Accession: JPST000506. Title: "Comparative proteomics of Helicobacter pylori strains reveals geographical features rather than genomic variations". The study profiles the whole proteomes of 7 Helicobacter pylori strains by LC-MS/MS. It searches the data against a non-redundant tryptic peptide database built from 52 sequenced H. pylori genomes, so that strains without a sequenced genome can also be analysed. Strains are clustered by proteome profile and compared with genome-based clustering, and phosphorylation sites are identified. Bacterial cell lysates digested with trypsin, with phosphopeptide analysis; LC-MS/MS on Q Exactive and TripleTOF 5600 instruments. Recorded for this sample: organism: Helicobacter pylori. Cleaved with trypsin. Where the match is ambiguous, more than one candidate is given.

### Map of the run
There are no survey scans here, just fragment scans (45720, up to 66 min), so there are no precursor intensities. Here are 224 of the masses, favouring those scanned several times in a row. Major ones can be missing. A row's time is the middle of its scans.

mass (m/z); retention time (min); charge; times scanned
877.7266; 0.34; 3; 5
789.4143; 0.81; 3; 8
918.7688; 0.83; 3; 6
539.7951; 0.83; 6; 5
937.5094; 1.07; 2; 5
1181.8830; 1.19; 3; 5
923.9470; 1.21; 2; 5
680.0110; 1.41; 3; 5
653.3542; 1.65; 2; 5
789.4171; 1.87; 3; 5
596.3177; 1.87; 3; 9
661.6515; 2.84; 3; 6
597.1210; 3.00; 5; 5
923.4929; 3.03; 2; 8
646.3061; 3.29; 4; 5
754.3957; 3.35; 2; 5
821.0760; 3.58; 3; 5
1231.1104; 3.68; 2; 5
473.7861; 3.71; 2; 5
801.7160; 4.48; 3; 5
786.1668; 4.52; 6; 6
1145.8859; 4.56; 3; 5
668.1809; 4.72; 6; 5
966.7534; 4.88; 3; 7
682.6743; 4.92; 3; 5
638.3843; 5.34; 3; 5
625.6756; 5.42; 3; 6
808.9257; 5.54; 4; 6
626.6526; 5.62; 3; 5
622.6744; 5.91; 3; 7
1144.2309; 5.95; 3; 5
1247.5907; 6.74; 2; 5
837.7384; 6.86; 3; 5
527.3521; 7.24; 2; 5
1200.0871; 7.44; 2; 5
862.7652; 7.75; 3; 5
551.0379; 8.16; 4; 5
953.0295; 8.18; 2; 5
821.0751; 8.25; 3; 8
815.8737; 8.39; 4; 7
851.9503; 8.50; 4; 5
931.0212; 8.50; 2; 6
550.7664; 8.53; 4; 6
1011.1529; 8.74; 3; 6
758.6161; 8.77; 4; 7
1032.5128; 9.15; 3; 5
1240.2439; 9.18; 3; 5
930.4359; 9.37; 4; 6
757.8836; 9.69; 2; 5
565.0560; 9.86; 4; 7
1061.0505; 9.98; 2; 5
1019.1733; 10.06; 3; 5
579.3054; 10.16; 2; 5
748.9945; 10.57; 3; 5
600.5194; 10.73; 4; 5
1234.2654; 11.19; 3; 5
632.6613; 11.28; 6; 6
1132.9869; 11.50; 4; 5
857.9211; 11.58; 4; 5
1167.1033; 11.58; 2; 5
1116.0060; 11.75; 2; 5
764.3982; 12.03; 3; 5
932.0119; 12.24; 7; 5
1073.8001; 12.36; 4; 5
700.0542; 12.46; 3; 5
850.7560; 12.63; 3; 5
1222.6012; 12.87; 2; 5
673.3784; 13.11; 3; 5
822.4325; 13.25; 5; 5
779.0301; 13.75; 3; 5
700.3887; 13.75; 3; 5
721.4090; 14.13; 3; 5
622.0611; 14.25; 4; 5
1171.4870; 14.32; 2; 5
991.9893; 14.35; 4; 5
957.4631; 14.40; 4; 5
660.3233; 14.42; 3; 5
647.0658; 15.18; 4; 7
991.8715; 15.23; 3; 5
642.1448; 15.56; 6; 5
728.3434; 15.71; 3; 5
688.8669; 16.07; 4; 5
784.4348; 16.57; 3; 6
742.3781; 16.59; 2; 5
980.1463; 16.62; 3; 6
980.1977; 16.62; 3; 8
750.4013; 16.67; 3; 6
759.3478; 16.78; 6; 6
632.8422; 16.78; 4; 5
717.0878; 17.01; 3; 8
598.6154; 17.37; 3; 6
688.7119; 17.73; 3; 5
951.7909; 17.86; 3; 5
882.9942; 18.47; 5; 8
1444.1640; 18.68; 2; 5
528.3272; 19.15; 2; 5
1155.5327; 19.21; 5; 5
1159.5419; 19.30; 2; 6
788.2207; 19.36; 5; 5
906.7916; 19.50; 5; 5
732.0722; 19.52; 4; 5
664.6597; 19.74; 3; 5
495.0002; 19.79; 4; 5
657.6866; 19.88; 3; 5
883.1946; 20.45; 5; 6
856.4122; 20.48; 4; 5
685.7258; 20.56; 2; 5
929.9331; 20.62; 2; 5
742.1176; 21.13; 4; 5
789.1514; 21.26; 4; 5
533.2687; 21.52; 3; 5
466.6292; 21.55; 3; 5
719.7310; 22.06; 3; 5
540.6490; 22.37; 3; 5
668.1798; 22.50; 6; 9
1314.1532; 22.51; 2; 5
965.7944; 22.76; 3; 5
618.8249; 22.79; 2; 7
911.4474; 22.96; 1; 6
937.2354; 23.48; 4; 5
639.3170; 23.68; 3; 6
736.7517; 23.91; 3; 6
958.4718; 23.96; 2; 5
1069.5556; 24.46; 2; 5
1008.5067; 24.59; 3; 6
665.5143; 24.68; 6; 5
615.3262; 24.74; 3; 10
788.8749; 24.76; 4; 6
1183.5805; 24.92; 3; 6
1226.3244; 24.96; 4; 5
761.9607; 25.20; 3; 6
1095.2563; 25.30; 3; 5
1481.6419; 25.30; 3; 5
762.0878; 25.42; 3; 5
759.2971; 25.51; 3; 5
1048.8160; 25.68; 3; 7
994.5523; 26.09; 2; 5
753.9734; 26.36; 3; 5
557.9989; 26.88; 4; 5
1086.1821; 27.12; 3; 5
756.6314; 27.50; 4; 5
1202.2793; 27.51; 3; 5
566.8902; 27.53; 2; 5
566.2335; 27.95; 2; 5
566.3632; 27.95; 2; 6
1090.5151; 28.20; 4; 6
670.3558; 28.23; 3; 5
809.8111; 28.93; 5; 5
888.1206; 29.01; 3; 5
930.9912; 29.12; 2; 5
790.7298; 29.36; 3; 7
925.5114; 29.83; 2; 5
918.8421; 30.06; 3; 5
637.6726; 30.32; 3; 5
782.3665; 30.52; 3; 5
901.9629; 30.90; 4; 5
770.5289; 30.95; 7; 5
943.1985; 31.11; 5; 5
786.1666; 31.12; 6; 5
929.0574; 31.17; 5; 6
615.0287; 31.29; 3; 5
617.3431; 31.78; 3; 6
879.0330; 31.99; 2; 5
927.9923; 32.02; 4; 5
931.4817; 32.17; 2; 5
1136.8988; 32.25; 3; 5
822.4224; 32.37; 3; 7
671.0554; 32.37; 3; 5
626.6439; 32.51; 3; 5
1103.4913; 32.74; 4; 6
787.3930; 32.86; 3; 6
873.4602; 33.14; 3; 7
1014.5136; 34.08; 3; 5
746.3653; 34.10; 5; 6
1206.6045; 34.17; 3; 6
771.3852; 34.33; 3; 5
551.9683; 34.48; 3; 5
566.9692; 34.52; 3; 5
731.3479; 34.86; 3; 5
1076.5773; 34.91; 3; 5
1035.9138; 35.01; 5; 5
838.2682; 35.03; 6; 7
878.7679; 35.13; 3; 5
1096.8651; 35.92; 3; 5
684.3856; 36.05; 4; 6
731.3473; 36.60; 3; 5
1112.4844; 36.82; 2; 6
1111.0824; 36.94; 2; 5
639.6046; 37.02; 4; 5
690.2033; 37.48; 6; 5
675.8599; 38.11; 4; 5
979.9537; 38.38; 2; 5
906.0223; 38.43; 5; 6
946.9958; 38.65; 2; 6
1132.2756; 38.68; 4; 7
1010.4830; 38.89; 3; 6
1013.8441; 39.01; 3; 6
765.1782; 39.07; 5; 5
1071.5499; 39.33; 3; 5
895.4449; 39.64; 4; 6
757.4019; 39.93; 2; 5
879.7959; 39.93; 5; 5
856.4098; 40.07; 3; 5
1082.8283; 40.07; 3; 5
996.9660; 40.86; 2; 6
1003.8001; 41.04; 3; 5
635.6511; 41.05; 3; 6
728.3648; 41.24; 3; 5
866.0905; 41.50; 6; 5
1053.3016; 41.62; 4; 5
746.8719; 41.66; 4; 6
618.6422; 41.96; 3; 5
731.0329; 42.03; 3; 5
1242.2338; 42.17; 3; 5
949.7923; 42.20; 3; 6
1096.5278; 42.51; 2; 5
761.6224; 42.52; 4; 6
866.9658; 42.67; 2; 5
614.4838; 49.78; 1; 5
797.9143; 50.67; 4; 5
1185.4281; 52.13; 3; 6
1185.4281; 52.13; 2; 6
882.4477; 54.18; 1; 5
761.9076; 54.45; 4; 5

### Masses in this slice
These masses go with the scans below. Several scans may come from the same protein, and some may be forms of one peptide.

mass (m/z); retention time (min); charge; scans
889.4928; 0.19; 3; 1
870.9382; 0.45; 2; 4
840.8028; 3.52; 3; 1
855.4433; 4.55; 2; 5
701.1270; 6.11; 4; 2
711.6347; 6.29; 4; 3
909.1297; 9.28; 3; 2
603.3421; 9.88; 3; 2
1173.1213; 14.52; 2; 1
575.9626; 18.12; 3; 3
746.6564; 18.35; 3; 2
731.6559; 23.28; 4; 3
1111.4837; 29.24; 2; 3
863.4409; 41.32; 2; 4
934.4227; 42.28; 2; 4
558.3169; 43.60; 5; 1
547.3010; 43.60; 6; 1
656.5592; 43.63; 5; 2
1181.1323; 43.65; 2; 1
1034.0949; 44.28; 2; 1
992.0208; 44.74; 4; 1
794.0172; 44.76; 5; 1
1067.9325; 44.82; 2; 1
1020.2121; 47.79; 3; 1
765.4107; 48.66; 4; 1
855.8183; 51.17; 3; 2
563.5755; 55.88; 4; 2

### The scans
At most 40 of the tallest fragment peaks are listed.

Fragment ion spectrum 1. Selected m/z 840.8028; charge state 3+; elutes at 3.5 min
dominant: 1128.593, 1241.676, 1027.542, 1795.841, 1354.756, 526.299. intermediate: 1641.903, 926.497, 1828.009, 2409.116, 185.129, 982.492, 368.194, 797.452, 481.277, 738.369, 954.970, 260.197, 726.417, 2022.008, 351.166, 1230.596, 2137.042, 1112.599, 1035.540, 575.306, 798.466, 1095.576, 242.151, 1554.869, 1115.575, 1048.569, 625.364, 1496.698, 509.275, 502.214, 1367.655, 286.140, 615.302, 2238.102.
Proposed sequence: IALQN(-nh3)AVSVSSLLLTTEATVHEIK
Confidence: weak
Other possibilities: IALQ(-nh3)NAVSVSSLLLTTEATVHEIK (very weak)
Protein: Chaperonin GroEL (groEL, P42383), if the peptide is right
What each peak is for the first candidate: 260.197 (y2), 526.299 (y4), 625.364 (y5), 726.417 (y6), 797.452 (y7), 926.497 (y8), 1027.542 (y9), 1128.593 (y10), 1241.676 (y11), 1354.756 (y12), 1554.869 (y14), 1641.903 (y15), 1828.009 (y17), 185.129 (b2), 509.275 (y4-NH3), 1035.540 (b11-H2O), 242.151 (internal LQ)

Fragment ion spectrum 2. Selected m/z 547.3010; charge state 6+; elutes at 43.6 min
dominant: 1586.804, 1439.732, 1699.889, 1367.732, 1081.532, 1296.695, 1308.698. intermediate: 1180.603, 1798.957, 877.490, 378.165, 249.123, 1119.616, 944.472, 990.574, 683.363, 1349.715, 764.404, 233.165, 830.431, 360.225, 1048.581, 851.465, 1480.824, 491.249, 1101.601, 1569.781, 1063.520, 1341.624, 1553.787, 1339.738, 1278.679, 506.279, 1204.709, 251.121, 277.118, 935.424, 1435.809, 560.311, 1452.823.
Proposed sequence: TFEILKHLQADAIVLFMKVHNFHWNVK
Confidence: very strong
Protein: DNA protection during starvation protein (dps, P43313)
What each peak is: 360.225 (y3), 683.363 (y5), 830.431 (y6), 944.472 (y7), 1081.532 (y8), 1180.603 (y9), 1308.698 (y10), 1439.732 (y11), 1586.804 (y12), 1699.889 (y13), 1798.957 (y14), 249.123 (b2), 378.165 (b3), 491.249 (b4), 1296.695 (b11), 1367.732 (b12), 1480.824 (b13), 1569.781 (y12-NH3), 1278.679 (b11-H2O), 1349.715 (b12-H2O), 1339.738 (a12), 1452.823 (a13), 277.118 (internal FE), 506.279 (internal FMKV)

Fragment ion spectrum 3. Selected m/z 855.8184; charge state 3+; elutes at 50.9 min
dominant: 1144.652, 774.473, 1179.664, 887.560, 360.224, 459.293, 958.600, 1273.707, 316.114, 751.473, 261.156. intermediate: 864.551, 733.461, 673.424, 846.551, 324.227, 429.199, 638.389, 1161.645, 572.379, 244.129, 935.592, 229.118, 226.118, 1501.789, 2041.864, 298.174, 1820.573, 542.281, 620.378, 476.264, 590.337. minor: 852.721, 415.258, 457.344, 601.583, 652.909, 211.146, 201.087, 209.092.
Proposed sequence: EGKPLLIIAEDIEGEALTTLVVNK
Confidence: very strong
Protein: Chaperonin GroEL (groEL, P42383)
What each peak is: 261.156 (y2), 360.224 (y3), 459.293 (y4), 572.379 (y5), 673.424 (y6), 774.473 (y7), 887.560 (y8), 958.600 (y9), 1144.652 (y11), 1273.707 (y12), 638.389 (b6), 751.473 (b7), 864.551 (b8), 935.592 (b9), 1179.664 (b11), 590.337 (b11 2+), 244.129 (y2-NH3), 620.378 (b6-H2O), 733.461 (b7-H2O), 846.551 (b8-H2O), 1161.645 (b11-H2O), 201.087 (internal AE), 211.146 (internal PL), 229.118 (internal DI), 316.114 (internal AED), 324.227 (internal PLL), 415.258 (internal TTLV), 429.199 (internal IAED)

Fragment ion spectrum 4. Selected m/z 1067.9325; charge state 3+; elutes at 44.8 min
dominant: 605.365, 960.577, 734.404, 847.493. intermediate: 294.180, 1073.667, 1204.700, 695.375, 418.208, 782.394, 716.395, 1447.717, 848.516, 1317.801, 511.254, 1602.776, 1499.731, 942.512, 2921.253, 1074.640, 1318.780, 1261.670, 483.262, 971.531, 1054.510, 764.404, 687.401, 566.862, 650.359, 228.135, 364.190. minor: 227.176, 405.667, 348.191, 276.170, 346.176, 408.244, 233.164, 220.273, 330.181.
Proposed sequence: LYSFIASPAMGFTLITGILMLLIEPTLFK via the M+1 peak
Confidence: weak
Other possibilities: LYSFIASPAMGFTIITGILMLLIEPTLFK via the M+1 peak (weak)
Protein: Protoporphyrinogen IX oxidase (HP_1484, O26018)
What each peak is for the first candidate: 294.180 (y2), 605.365 (y5), 734.404 (y6), 847.493 (y7), 960.577 (y8), 1073.667 (y9), 1204.700 (y10), 1317.801 (y11), 364.190 (b3), 511.254 (b4), 695.375 (b6), 782.394 (b7), 276.170 (y2-H2O), 716.395 (y6-H2O), 346.176 (b3-H2O), 764.404 (b7-H2O), 483.262 (a4), 227.176 (internal LI), 330.181 (internal SFI-H2O), 348.191 (internal SFI)

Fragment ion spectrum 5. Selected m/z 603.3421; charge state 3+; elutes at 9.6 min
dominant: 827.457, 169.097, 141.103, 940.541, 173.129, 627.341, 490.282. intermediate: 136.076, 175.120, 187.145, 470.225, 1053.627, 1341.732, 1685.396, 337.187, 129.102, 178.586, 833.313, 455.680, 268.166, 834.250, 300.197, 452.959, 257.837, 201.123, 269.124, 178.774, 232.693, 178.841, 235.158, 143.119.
Proposed sequence: no reliable match

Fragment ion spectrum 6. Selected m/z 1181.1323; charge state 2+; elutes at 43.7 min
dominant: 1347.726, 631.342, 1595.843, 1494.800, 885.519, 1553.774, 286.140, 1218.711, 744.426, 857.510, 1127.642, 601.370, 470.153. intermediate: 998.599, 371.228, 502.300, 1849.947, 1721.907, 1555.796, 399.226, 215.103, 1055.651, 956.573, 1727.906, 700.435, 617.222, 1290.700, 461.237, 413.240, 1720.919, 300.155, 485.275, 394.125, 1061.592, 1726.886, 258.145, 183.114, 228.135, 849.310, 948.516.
Proposed sequence: VDAILESNSDVYVVIIGLADQK
Confidence: very strong
Protein: Sensor histidine kinase CheAY (cheAY, O25153)
What each peak is: 461.237 (y4), 631.342 (y6), 744.426 (y7), 857.510 (y8), 956.573 (y9), 1055.651 (y10), 1218.711 (y11), 1720.919 (y16), 1849.947 (y17), 215.103 (b2), 286.140 (b3), 399.226 (b4), 258.145 (a3), 371.228 (a4), 300.155 (internal DAI), 413.240 (internal DAIL)

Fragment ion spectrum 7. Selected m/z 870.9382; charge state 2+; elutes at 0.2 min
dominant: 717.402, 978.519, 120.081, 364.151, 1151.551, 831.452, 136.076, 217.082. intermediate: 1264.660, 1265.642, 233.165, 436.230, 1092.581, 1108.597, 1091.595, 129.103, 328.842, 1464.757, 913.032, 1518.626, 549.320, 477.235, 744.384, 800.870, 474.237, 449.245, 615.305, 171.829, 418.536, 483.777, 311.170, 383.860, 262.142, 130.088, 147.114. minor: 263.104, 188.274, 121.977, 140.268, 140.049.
Proposed sequence: TDFILGQSLEDFLDK
Confidence: strong
Protein: tRNA U34 carboxymethyltransferase (cmoB, O25173)
What each peak is: 147.114 (y1), 262.142 (y2), 1151.551 (y10), 1264.660 (y11), 217.082 (b2), 364.151 (b3), 477.235 (b4), 129.103 (y1-H2O), 130.088 (y1-NH3), 120.081 (Imm-F)

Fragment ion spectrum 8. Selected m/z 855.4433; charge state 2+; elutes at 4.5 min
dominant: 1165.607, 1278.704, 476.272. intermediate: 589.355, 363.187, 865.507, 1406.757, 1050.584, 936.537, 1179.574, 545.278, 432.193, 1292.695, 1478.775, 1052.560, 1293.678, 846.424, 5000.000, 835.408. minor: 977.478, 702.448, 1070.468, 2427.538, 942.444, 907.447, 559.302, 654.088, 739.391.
Proposed sequence: MTAQLDNAYILLTDK
Confidence: very strong
Protein: Chaperonin GroEL (groEL, P42383)
What each peak is: 363.187 (y3), 476.272 (y4), 589.355 (y5), 702.448 (y6), 865.507 (y7), 936.537 (y8), 1050.584 (y9), 1165.607 (y10), 1278.704 (y11), 1406.757 (y12), 739.391 (y13 2+), 432.193 (b4), 545.278 (b5), 846.424 (precursor-H2O 2+)

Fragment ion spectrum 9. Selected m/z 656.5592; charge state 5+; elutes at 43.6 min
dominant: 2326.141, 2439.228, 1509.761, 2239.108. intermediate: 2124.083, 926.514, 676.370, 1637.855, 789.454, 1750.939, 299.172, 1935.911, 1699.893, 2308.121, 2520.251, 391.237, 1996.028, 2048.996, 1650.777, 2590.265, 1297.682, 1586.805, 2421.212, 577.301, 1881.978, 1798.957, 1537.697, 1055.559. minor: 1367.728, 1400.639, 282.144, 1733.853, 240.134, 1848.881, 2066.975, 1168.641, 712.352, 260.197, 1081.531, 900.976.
The same neutral mass as scan 2, at another charge and at about the same time. Recurring here: scan 2's b12, y8, y12, y13 and y14.
Proposed sequence: TFEILKHLQADAIVLFMKVHNFHWNVK
Confidence: weak
Protein: DNA protection during starvation protein (dps, P43313), if the peptide is right
What each peak is: 1081.531 (y8), 1586.805 (y12), 1699.893 (y13), 1798.957 (y14), 1367.728 (b12)
Probably mixed in: NALSDGANMLKPDELEHLVADMLK/4 at m/z 656.83, with 260.197 (y2), 299.172 (b3), 391.237 (y3), 577.301 (y5), 676.370 (y6), 789.454 (y7), 926.514 (y8), 1055.559 (y9), 1168.641 (y10), 1297.682 (y11), 1509.761 (y13), 1637.855 (y14), 1750.939 (y15), 1881.978 (y16), 1996.028 (y17), 2124.083 (y19), 2239.108 (y20), 2326.141 (y21), 2439.228 (y22)

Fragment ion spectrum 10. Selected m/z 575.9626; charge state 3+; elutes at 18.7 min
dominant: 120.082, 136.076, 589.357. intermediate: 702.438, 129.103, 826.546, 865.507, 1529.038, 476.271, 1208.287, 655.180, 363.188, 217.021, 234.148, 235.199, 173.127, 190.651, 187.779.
Against scan 8, this peptide measures about 15.99 Da heavier. The peaks in common include scan 8's y3, y4, y5, y6 and y7.
Proposed sequence: M(ox)TAQLDNAYILLTDK
Confidence: strong
Protein: Chaperonin GroEL (groEL, P42383)
What each peak is: 363.188 (y3), 476.271 (y4), 589.357 (y5), 702.438 (y6), 865.507 (y7), 129.103 (y1-H2O), 136.076 (Imm-Y)

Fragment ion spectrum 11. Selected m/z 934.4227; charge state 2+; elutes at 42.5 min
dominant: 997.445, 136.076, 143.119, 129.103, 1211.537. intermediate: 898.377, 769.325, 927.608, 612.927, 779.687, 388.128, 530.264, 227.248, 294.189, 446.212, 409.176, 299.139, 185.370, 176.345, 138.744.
Proposed sequence: GIEDELDVVEGM(ox)QFDR
Confidence: strong
Protein: Chaperonin GroEL (groEL, P42383)
What each peak is: 769.325 (y6), 898.377 (y7), 997.445 (y8), 1211.537 (y10), 143.119 (a2)

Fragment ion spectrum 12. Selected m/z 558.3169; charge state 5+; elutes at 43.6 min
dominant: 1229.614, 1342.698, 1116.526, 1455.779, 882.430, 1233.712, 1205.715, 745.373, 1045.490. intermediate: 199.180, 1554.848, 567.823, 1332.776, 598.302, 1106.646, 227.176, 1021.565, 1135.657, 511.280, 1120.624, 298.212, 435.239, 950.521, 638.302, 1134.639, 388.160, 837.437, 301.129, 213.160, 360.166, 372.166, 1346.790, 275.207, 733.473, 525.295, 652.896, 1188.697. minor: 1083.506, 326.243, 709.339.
Proposed sequence: SGGWLHAKLALVVLLLAYHFYC(cam)KK
Confidence: very strong
Protein: Protoporphyrinogen IX oxidase (HP_1484, O26018)
What each peak is: 275.207 (y2), 435.239 (y3), 598.302 (y4), 745.373 (y5), 882.430 (y6), 1045.490 (y7), 1116.526 (y8), 1229.614 (y9), 1342.698 (y10), 1455.779 (y11), 1554.848 (y12), 388.160 (b4), 638.302 (b6), 709.339 (b7), 837.437 (b8), 950.521 (b9), 1021.565 (b10), 511.280 (b10 2+), 1134.639 (b11), 567.823 (b11 2+), 1233.712 (b12), 1332.776 (b13), 1135.657 (y19-NH3 2+), 360.166 (a4), 1106.646 (a11), 1205.715 (a12), 199.180 (internal LL-CO), 213.160 (internal LV), 227.176 (internal LL), 298.212 (internal LAL), 301.129 (internal YH), 326.243 (internal VLL), 372.166 (internal AYH)

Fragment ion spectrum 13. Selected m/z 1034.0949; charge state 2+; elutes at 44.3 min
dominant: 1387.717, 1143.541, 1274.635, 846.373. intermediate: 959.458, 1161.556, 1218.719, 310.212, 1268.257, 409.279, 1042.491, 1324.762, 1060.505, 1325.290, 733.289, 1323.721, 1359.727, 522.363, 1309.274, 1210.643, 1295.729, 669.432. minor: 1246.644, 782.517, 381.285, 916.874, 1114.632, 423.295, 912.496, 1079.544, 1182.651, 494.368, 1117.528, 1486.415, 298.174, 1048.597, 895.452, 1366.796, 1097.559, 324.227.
Proposed sequence: SQQNILGIINTIGLDNILK
Confidence: weak
Protein: a variant or close relative of OmpP1/FadL family transporter (RGC53_03535, A0AAW8XF02), if the peptide is right
What each peak is: 1182.651 (b11), 1295.729 (b12), 1366.796 (y13-NH3)

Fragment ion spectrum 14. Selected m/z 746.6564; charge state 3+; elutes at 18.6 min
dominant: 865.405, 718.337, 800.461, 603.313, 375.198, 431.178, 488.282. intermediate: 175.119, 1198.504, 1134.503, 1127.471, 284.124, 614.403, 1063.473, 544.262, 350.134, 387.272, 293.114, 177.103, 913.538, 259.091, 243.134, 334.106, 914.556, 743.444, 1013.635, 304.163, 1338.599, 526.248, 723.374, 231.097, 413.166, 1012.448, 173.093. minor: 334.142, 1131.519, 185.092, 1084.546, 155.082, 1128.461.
Proposed sequence: ATEEIYEGFADM(ox)FDDLAER
Confidence: very strong
Protein: a variant or close relative of DNA protection during starvation protein (dps, P43313)
What each peak is: 175.119 (y1), 304.163 (y2), 375.198 (y3), 488.282 (y4), 603.313 (y5), 718.337 (y6), 865.405 (y7), 1012.448 (y8), 1127.471 (y9), 1198.504 (y10), 173.093 (b2), 431.178 (b4), 544.262 (b5), 1063.473 (y9-CH4SO), 1134.503 (y10-CH4SO), 1338.599 (y12-CH4SO), 155.082 (b2-H2O), 284.124 (b3-H2O), 413.166 (b4-H2O), 526.248 (b5-H2O), 231.097 (internal TE), 243.134 (internal EI), 259.091 (internal EE), 293.114 (internal YE), 334.106 (internal ADM(ox)), 334.142 (internal EGF), 350.134 (internal YEG)

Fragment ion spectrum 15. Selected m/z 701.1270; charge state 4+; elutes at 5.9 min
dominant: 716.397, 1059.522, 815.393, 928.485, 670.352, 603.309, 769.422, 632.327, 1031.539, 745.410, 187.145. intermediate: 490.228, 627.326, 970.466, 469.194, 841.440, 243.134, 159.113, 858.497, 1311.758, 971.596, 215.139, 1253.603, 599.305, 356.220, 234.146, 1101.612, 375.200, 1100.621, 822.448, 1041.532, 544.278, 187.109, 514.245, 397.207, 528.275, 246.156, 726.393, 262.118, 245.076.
Proposed sequence: RKLPSINALFGNFNAVMLGDVFYSK
Confidence: strong
Protein: Polyprenyl synthetase family protein (F7218_00695, A0A7K1NYJ3)
What each peak is: 234.146 (y2), 397.207 (y3), 544.278 (y4), 815.393 (y7), 928.485 (y8), 1059.522 (y9), 1311.758 (b12), 822.448 (b15 2+)
Probably mixed in: SHAFAIVDEVDSILIDEAR/3 at m/z 700.69, with 246.156 (y2), 375.200 (y3), 490.228 (y4), 514.245 (b5), 603.309 (y5), 627.326 (b6), 716.397 (y6), 726.393 (b7), 970.466 (b9), 1031.539 (y9)

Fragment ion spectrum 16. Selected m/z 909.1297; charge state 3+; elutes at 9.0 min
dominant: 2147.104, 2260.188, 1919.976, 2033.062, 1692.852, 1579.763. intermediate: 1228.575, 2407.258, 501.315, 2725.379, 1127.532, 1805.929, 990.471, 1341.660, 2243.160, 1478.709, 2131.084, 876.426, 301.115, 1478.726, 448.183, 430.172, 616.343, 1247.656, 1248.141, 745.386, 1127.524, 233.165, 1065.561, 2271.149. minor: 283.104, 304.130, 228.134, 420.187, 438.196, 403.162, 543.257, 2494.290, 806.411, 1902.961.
Proposed sequence: GSSSFLNLNILTHLTHNMEDVLNR
Confidence: very strong
Protein: Sensor histidine kinase CheAY (cheAY, O25153)
What each peak is: 501.315 (y4), 616.343 (y5), 745.386 (y6), 876.426 (y7), 990.471 (y8), 1127.524 (y9), 1228.575 (y10), 1341.660 (y11), 1478.709 (y12), 1579.763 (y13), 1692.852 (y14), 1805.929 (y15), 1919.976 (y16), 2033.062 (y17), 2147.104 (y18), 2260.188 (y19), 2407.258 (y20), 2494.290 (y21), 806.411 (b8), 1247.656 (b12), 1902.961 (y16-NH3), 2243.160 (y19-NH3), 301.115 (b4-H2O), 448.183 (b5-H2O), 2725.379 (precursor), 228.134 (internal LN)

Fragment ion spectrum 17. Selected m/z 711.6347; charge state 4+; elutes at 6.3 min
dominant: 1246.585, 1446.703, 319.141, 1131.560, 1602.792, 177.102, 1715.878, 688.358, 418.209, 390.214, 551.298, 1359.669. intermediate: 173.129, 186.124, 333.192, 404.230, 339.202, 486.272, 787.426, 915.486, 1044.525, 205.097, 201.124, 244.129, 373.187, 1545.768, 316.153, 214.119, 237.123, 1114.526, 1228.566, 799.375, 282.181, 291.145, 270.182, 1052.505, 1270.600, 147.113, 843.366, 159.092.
Proposed sequence: VTVTYADDQLAKLQKSIWMLQAHLA
Confidence: weak
Protein: DNA protection during starvation protein (dps, P43313), if the peptide is right
What each peak is: 915.486 (y24 3+), 201.124 (b2), 282.181 (b3-H2O), 173.129 (a2), 159.092 (Imm-W)
Probably mixed in: GFNVIGVSIDSEQVHFAWK/3 at m/z 711.70, with 147.113 (y1), 205.097 (b2), 319.141 (b3), 333.192 (y2), 404.230 (y3), 418.209 (b4), 551.298 (y4), 688.358 (y5), 787.426 (y6), 1044.525 (y8), 1131.560 (y9), 1246.585 (y10), 1359.669 (y11), 1446.703 (y12), 1545.768 (y13), 1602.792 (y14), 1715.878 (y15)

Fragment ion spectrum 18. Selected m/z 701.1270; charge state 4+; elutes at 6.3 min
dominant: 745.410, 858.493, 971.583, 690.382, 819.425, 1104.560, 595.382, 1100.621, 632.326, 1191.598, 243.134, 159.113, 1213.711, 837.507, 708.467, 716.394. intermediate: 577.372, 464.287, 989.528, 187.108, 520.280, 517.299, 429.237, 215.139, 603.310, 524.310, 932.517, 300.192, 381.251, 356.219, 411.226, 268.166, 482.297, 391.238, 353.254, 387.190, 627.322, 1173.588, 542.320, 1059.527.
Proposed sequence: unidentified

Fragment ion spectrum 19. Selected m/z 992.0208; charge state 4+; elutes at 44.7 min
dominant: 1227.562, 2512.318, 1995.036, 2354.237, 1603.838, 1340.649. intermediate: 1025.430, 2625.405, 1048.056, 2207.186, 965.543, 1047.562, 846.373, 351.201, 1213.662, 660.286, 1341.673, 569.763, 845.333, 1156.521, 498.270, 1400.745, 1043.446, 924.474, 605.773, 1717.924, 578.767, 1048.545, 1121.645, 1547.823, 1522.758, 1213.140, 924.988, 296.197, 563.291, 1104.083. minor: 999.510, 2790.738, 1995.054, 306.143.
Proposed sequence: EFTHTNDPTLALISAFLVFMLGFFMRPLGSLFFGK
Confidence: very strong
Protein: MFS transporter (EGW01_00220, A0A3N5D458)
What each peak is: 351.201 (y3), 498.270 (y4), 965.543 (y9), 1121.645 (y10), 1603.838 (y14), 1995.036 (y17), 1047.562 (y18 2+), 2207.186 (y19), 1104.083 (y19 2+), 2354.237 (y20), 1213.140 (y21 2+), 2512.318 (y22), 2625.405 (y23), 845.333 (b7), 1043.446 (b9), 1156.521 (b10), 578.767 (b10 2+), 1227.562 (b11), 1340.649 (b12), 1025.430 (b9-H2O), 569.763 (b10-H2O 2+), 605.773 (b11-NH3 2+), 1522.758 (b14-H2O), 306.143 (internal SAF), 1048.056 (y18 2+ M+1)

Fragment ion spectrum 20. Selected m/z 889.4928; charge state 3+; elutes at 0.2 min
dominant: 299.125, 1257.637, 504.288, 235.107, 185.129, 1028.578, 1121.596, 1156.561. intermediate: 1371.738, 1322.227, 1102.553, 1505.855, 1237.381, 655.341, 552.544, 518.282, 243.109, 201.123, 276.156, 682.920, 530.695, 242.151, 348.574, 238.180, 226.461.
Proposed sequence: IALQNAVSVSSLLLTTEATVHEIKE
Confidence: strong
Protein: Chaperonin GroEL (groEL, P42383)
What each peak is: 276.156 (y2), 518.282 (y4), 655.341 (y5), 1257.637 (y11), 185.129 (b2)

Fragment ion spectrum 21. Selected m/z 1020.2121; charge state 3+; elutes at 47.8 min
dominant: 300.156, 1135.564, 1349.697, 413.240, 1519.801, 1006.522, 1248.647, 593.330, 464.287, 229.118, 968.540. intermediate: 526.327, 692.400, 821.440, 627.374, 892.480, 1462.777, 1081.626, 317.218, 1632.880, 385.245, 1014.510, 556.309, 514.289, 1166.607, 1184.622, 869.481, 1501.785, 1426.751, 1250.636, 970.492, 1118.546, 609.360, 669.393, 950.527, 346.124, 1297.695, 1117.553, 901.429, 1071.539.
Proposed sequence: DIAILTGGQVISEELGLTLENAEVEFLGK
Confidence: very strong
Protein: a variant or close relative of Chaperonin GroEL (groEL, P42383)
What each peak is: 317.218 (y3), 464.287 (y4), 593.330 (y5), 692.400 (y6), 821.440 (y7), 892.480 (y8), 1006.522 (y9), 1135.564 (y10), 1248.647 (y11), 1349.697 (y12), 1462.777 (y13), 1519.801 (y14), 1632.880 (y15), 229.118 (b2), 300.156 (b3), 413.240 (b4), 526.327 (b5), 627.374 (b6), 869.481 (b9), 968.540 (b10), 1081.626 (b11), 1297.695 (b13), 1426.751 (b14), 1117.553 (y10-H2O), 1118.546 (y10-NH3), 1501.785 (y14-H2O), 609.360 (b6-H2O), 950.527 (b10-H2O), 385.245 (a4), 346.124 (internal SEE)

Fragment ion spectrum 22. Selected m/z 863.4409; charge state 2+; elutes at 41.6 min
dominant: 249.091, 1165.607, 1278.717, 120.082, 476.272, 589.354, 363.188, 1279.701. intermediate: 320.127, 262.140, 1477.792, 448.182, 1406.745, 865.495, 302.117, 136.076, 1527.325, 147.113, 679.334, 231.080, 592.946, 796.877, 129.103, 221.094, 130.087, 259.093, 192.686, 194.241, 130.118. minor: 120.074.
Same neutral mass as scan 10, in a different charge state, but 23 min later. Shared peaks include scan 10's y3, y4, y5 and y7.
Proposed sequence: M(ox)TAQLDNAYILLTDK
Confidence: very strong
Protein: Chaperonin GroEL (groEL, P42383)
What each peak is: 147.113 (y1), 262.140 (y2), 363.188 (y3), 476.272 (y4), 589.354 (y5), 865.495 (y7), 1165.607 (y10), 1406.745 (y12), 1477.792 (y13), 249.091 (b2), 320.127 (b3), 448.182 (b4), 129.103 (y1-H2O), 130.087 (y1-NH3), 231.080 (b2-H2O), 302.117 (b3-H2O), 221.094 (a2), 136.076 (Imm-Y)

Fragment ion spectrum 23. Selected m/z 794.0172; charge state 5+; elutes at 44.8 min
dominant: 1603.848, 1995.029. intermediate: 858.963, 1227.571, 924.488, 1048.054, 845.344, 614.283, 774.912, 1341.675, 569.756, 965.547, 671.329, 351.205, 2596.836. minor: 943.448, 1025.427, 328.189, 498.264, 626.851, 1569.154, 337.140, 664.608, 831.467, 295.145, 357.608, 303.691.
Proposed sequence: EFTHTNDPTLALISAFLVFMLGFFMRPLGSLFFGK via the M+1 peak
Confidence: strong
Protein: MFS transporter (EGW01_00220, A0A3N5D458)
What each peak is: 351.205 (y3), 498.264 (y4), 965.547 (y9), 626.851 (y11 2+), 1603.848 (y14), 858.963 (y15 2+), 924.488 (y16 2+), 1995.029 (y17), 845.344 (b7), 1227.571 (b11), 614.283 (b11 2+), 1025.427 (b9-H2O), 569.756 (b10-H2O 2+), 295.145 (internal FF)

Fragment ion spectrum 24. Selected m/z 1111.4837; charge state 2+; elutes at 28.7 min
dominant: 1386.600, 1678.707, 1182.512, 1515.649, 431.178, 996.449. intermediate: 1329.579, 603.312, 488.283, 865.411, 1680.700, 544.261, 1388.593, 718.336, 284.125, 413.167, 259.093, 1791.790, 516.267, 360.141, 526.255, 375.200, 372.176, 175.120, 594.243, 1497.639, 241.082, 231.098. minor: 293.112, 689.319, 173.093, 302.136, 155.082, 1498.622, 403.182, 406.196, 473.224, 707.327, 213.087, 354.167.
Compared with scan 14, the neutral mass is about 15.99 Da lighter. Recurring here: that scan's b4, b5, y1, y3, y4, y5, y6 and y7. Shifted by that mass: that scan's y8 to 996.449, y10 to 1182.512.
Proposed sequence: ATEEIYEGFADMFDDLAER
Confidence: very strong
Protein: a variant or close relative of DNA protection during starvation protein (dps, P43313)
What each peak is: 175.120 (y1), 375.200 (y3), 488.283 (y4), 603.312 (y5), 718.336 (y6), 865.411 (y7), 996.449 (y8), 1182.512 (y10), 1329.579 (y11), 1386.600 (y12), 1515.649 (y13), 1678.707 (y14), 1791.790 (y15), 173.093 (b2), 302.136 (b3), 431.178 (b4), 544.261 (b5), 707.327 (b6), 1497.639 (y13-H2O), 1498.622 (y13-NH3), 155.082 (b2-H2O), 284.125 (b3-H2O), 413.167 (b4-H2O), 526.255 (b5-H2O), 689.319 (b6-H2O), 403.182 (a4), 516.267 (a5), 213.087 (internal TE-H2O), 231.098 (internal TE), 241.082 (internal EE-H2O), 259.093 (internal EE), 293.112 (internal YE), 354.167 (internal EEI-H2O), 360.141 (internal TEE), 372.176 (internal EEI), 406.196 (internal EIY), 473.224 (internal TEEI)

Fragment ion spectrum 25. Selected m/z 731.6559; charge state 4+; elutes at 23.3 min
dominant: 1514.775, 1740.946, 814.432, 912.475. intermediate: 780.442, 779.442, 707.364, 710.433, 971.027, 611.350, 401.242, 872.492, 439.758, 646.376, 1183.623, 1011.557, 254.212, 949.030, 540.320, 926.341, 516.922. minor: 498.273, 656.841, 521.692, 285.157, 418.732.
Proposed sequence: IALQNAVSVSSLLLTTEATVHEIKEEK
Confidence: strong
Protein: Chaperonin GroEL (groEL, P42383)
What each peak is: 646.376 (y5), 912.475 (y7), 1011.557 (y8), 1183.623 (y10), 656.841 (y11 2+), 707.364 (y12 2+), 1514.775 (y13), 814.432 (y14 2+), 971.027 (y17 2+), 540.320 (b5), 611.350 (b6), 710.433 (b7), 1740.946 (b17), 779.442 (b8-H2O), 285.157 (internal NAV), 401.242 (internal SSLL)

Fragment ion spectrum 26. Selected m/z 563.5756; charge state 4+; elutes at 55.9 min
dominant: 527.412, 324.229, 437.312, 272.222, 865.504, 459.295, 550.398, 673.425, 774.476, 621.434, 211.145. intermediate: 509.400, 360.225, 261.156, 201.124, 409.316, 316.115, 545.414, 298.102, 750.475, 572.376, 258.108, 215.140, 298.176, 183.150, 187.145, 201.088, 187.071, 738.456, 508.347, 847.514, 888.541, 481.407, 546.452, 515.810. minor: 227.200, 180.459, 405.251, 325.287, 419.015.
Compared with scan 3, the neutral mass is about 314.16 Da lighter. Recurring here: scan 3's y2, y3, y4, y5, y6 and y7. Shifted by that mass: that scan's b6 to 324.229 (b3 here), b7 to 437.312 (b4 here), b8 to 550.398 (b5 here), b9 to 621.434 (b6 here), b11 to 865.504 (b8 here).
Proposed sequence: PLLIIAEDIEGEALTTLVVNK
Confidence: very strong
Protein: Chaperonin GroEL (groEL, P42383)
What each peak is: 261.156 (y2), 360.225 (y3), 459.295 (y4), 572.376 (y5), 673.425 (y6), 774.476 (y7), 211.145 (b2), 324.229 (b3), 437.312 (b4), 550.398 (b5), 621.434 (b6), 750.475 (b7), 865.504 (b8), 183.150 (a2), 409.316 (a4), 187.071 (internal EG), 187.145 (internal LT-CO), 201.088 (internal AE), 215.140 (internal LT), 258.108 (internal GEA), 298.102 (internal AED-H2O), 316.115 (internal AED)

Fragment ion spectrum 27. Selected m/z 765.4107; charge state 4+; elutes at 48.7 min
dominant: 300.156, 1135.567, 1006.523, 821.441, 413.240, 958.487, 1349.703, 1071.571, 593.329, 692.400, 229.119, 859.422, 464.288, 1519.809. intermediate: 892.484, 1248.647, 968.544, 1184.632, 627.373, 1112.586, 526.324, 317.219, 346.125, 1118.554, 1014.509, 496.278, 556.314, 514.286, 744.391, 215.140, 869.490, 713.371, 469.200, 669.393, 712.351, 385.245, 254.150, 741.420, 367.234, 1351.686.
Same neutral mass as scan 21, at another charge. The peaks in common include that scan's y6, y7, y8, y9, y10, y11, y12 and y14.
Proposed sequence: DIAILTGGQVISEELGLTLENAEVEFLGK
Confidence: very strong
Protein: a variant or close relative of Chaperonin GroEL (groEL, P42383)
What each peak is: 317.219 (y3), 464.288 (y4), 593.329 (y5), 692.400 (y6), 821.441 (y7), 892.484 (y8), 1006.523 (y9), 1135.567 (y10), 1248.647 (y11), 1349.703 (y12), 1519.809 (y14), 229.119 (b2), 300.156 (b3), 413.240 (b4), 526.324 (b5), 627.373 (b6), 741.420 (b8), 968.544 (b10), 385.245 (a4), 215.140 (internal LT), 346.125 (internal SEE)
Probably mixed in: EELDLIITNALIVDYTGIYK/3 at m/z 766.08, with 713.371 (b6), 744.391 (y6), 859.422 (y7), 958.487 (y8), 1071.571 (y9), 1112.586 (b10)

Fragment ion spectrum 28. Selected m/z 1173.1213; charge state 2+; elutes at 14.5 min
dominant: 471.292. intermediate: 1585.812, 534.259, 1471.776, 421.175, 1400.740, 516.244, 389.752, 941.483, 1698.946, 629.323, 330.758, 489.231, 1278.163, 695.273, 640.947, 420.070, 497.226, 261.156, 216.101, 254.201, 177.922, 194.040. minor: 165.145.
Proposed sequence: SAFDLIINATSASLNNELPLNK
Confidence: strong
Protein: Shikimate dehydrogenase (NADP(+)) (aroE, A0A1A9HC25)
What each peak is: 261.156 (y2), 471.292 (y4), 1400.740 (y13), 1471.776 (y14), 1585.812 (y15), 421.175 (b4), 534.259 (b5), 516.244 (b5-H2O), 629.323 (b6-H2O)

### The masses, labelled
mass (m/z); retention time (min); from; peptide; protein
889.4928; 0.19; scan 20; IALQNAVSVSSLLLTTEATVHEIKE; groEL
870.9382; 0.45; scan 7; TDFILGQSLEDFLDK; cmoB
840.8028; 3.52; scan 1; IALQN(-nh3)AVSVSSLLLTTEATVHEIK (only a guess); groEL, if the peptide is right
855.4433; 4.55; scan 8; MTAQLDNAYILLTDK; groEL
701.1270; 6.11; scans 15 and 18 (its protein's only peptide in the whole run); RKLPSINALFGNFNAVMLGDVFYSK; Polyprenyl synthetase family protein (A0A7K1NYJ3) (rests on one peptide)
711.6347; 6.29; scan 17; VTVTYADDQLAKLQKSIWMLQAHLA (uncertain); dps, if the peptide is right
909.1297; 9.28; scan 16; GSSSFLNLNILTHLTHNMEDVLNR; cheAY
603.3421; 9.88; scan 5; no label; -
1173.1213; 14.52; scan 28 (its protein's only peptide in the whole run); SAFDLIINATSASLNNELPLNK; aroE (rests on one peptide)
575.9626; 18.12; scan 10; M(ox)TAQLDNAYILLTDK; groEL
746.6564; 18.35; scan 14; ATEEIYEGFADM(ox)FDDLAER; a variant or close relative of dps
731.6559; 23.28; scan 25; IALQNAVSVSSLLLTTEATVHEIKEEK; groEL
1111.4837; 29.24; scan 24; ATEEIYEGFADMFDDLAER; a variant or close relative of dps
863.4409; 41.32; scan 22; M(ox)TAQLDNAYILLTDK; groEL
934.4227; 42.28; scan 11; GIEDELDVVEGM(ox)QFDR; groEL
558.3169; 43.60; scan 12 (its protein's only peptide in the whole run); SGGWLHAKLALVVLLLAYHFYC(cam)KK; HP_1484 (rests on one peptide)
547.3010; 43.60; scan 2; TFEILKHLQADAIVLFMKVHNFHWNVK; dps
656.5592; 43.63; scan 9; TFEILKHLQADAIVLFMKVHNFHWNVK (uncertain); dps, if the peptide is right
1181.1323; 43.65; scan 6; VDAILESNSDVYVVIIGLADQK; cheAY
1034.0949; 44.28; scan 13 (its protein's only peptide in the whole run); SQQNILGIINTIGLDNILK (uncertain); a variant or close relative of OmpP1/FadL family transporter (A0AAW8XF02), if the peptide is right (rests on one peptide)
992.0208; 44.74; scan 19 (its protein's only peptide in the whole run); EFTHTNDPTLALISAFLVFMLGFFMRPLGSLFFGK; MFS transporter (A0A3N5D458) (rests on one peptide)
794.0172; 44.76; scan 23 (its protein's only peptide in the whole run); EFTHTNDPTLALISAFLVFMLGFFMRPLGSLFFGK via the M+1 peak; MFS transporter (A0A3N5D458) (rests on one peptide)
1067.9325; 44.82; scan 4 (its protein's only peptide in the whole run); LYSFIASPAMGFTLITGILMLLIEPTLFK via the M+1 peak (I or L uncertain); HP_1484 (rests on one peptide)
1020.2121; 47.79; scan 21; DIAILTGGQVISEELGLTLENAEVEFLGK; a variant or close relative of groEL
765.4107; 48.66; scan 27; DIAILTGGQVISEELGLTLENAEVEFLGK; a variant or close relative of groEL
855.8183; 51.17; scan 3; EGKPLLIIAEDIEGEALTTLVVNK; groEL
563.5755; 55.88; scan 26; PLLIIAEDIEGEALTTLVVNK; groEL

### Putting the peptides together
- Scans 2, 14 and 24: 2 peptides of DNA protection during starvation protein (dps, P43313) or of its close relatives. Scans 9 and 17 may belong here too.
- Scans 3, 8, 10, 11, 20, 21, 22, 25, 26 and 27: 7 peptides of Chaperonin GroEL (groEL, P42383) or of its close relatives. Scan 1 may belong here too.
- Scans 4 and 12: 2 peptides of Protoporphyrinogen IX oxidase (HP_1484, O26018). These scans cover residues 56-108 of its 148 residues.
- Scans 6 and 16: 2 peptides of Sensor histidine kinase CheAY (cheAY, O25153). These scans cover residues 51-74 and 577-598 of its 803 residues.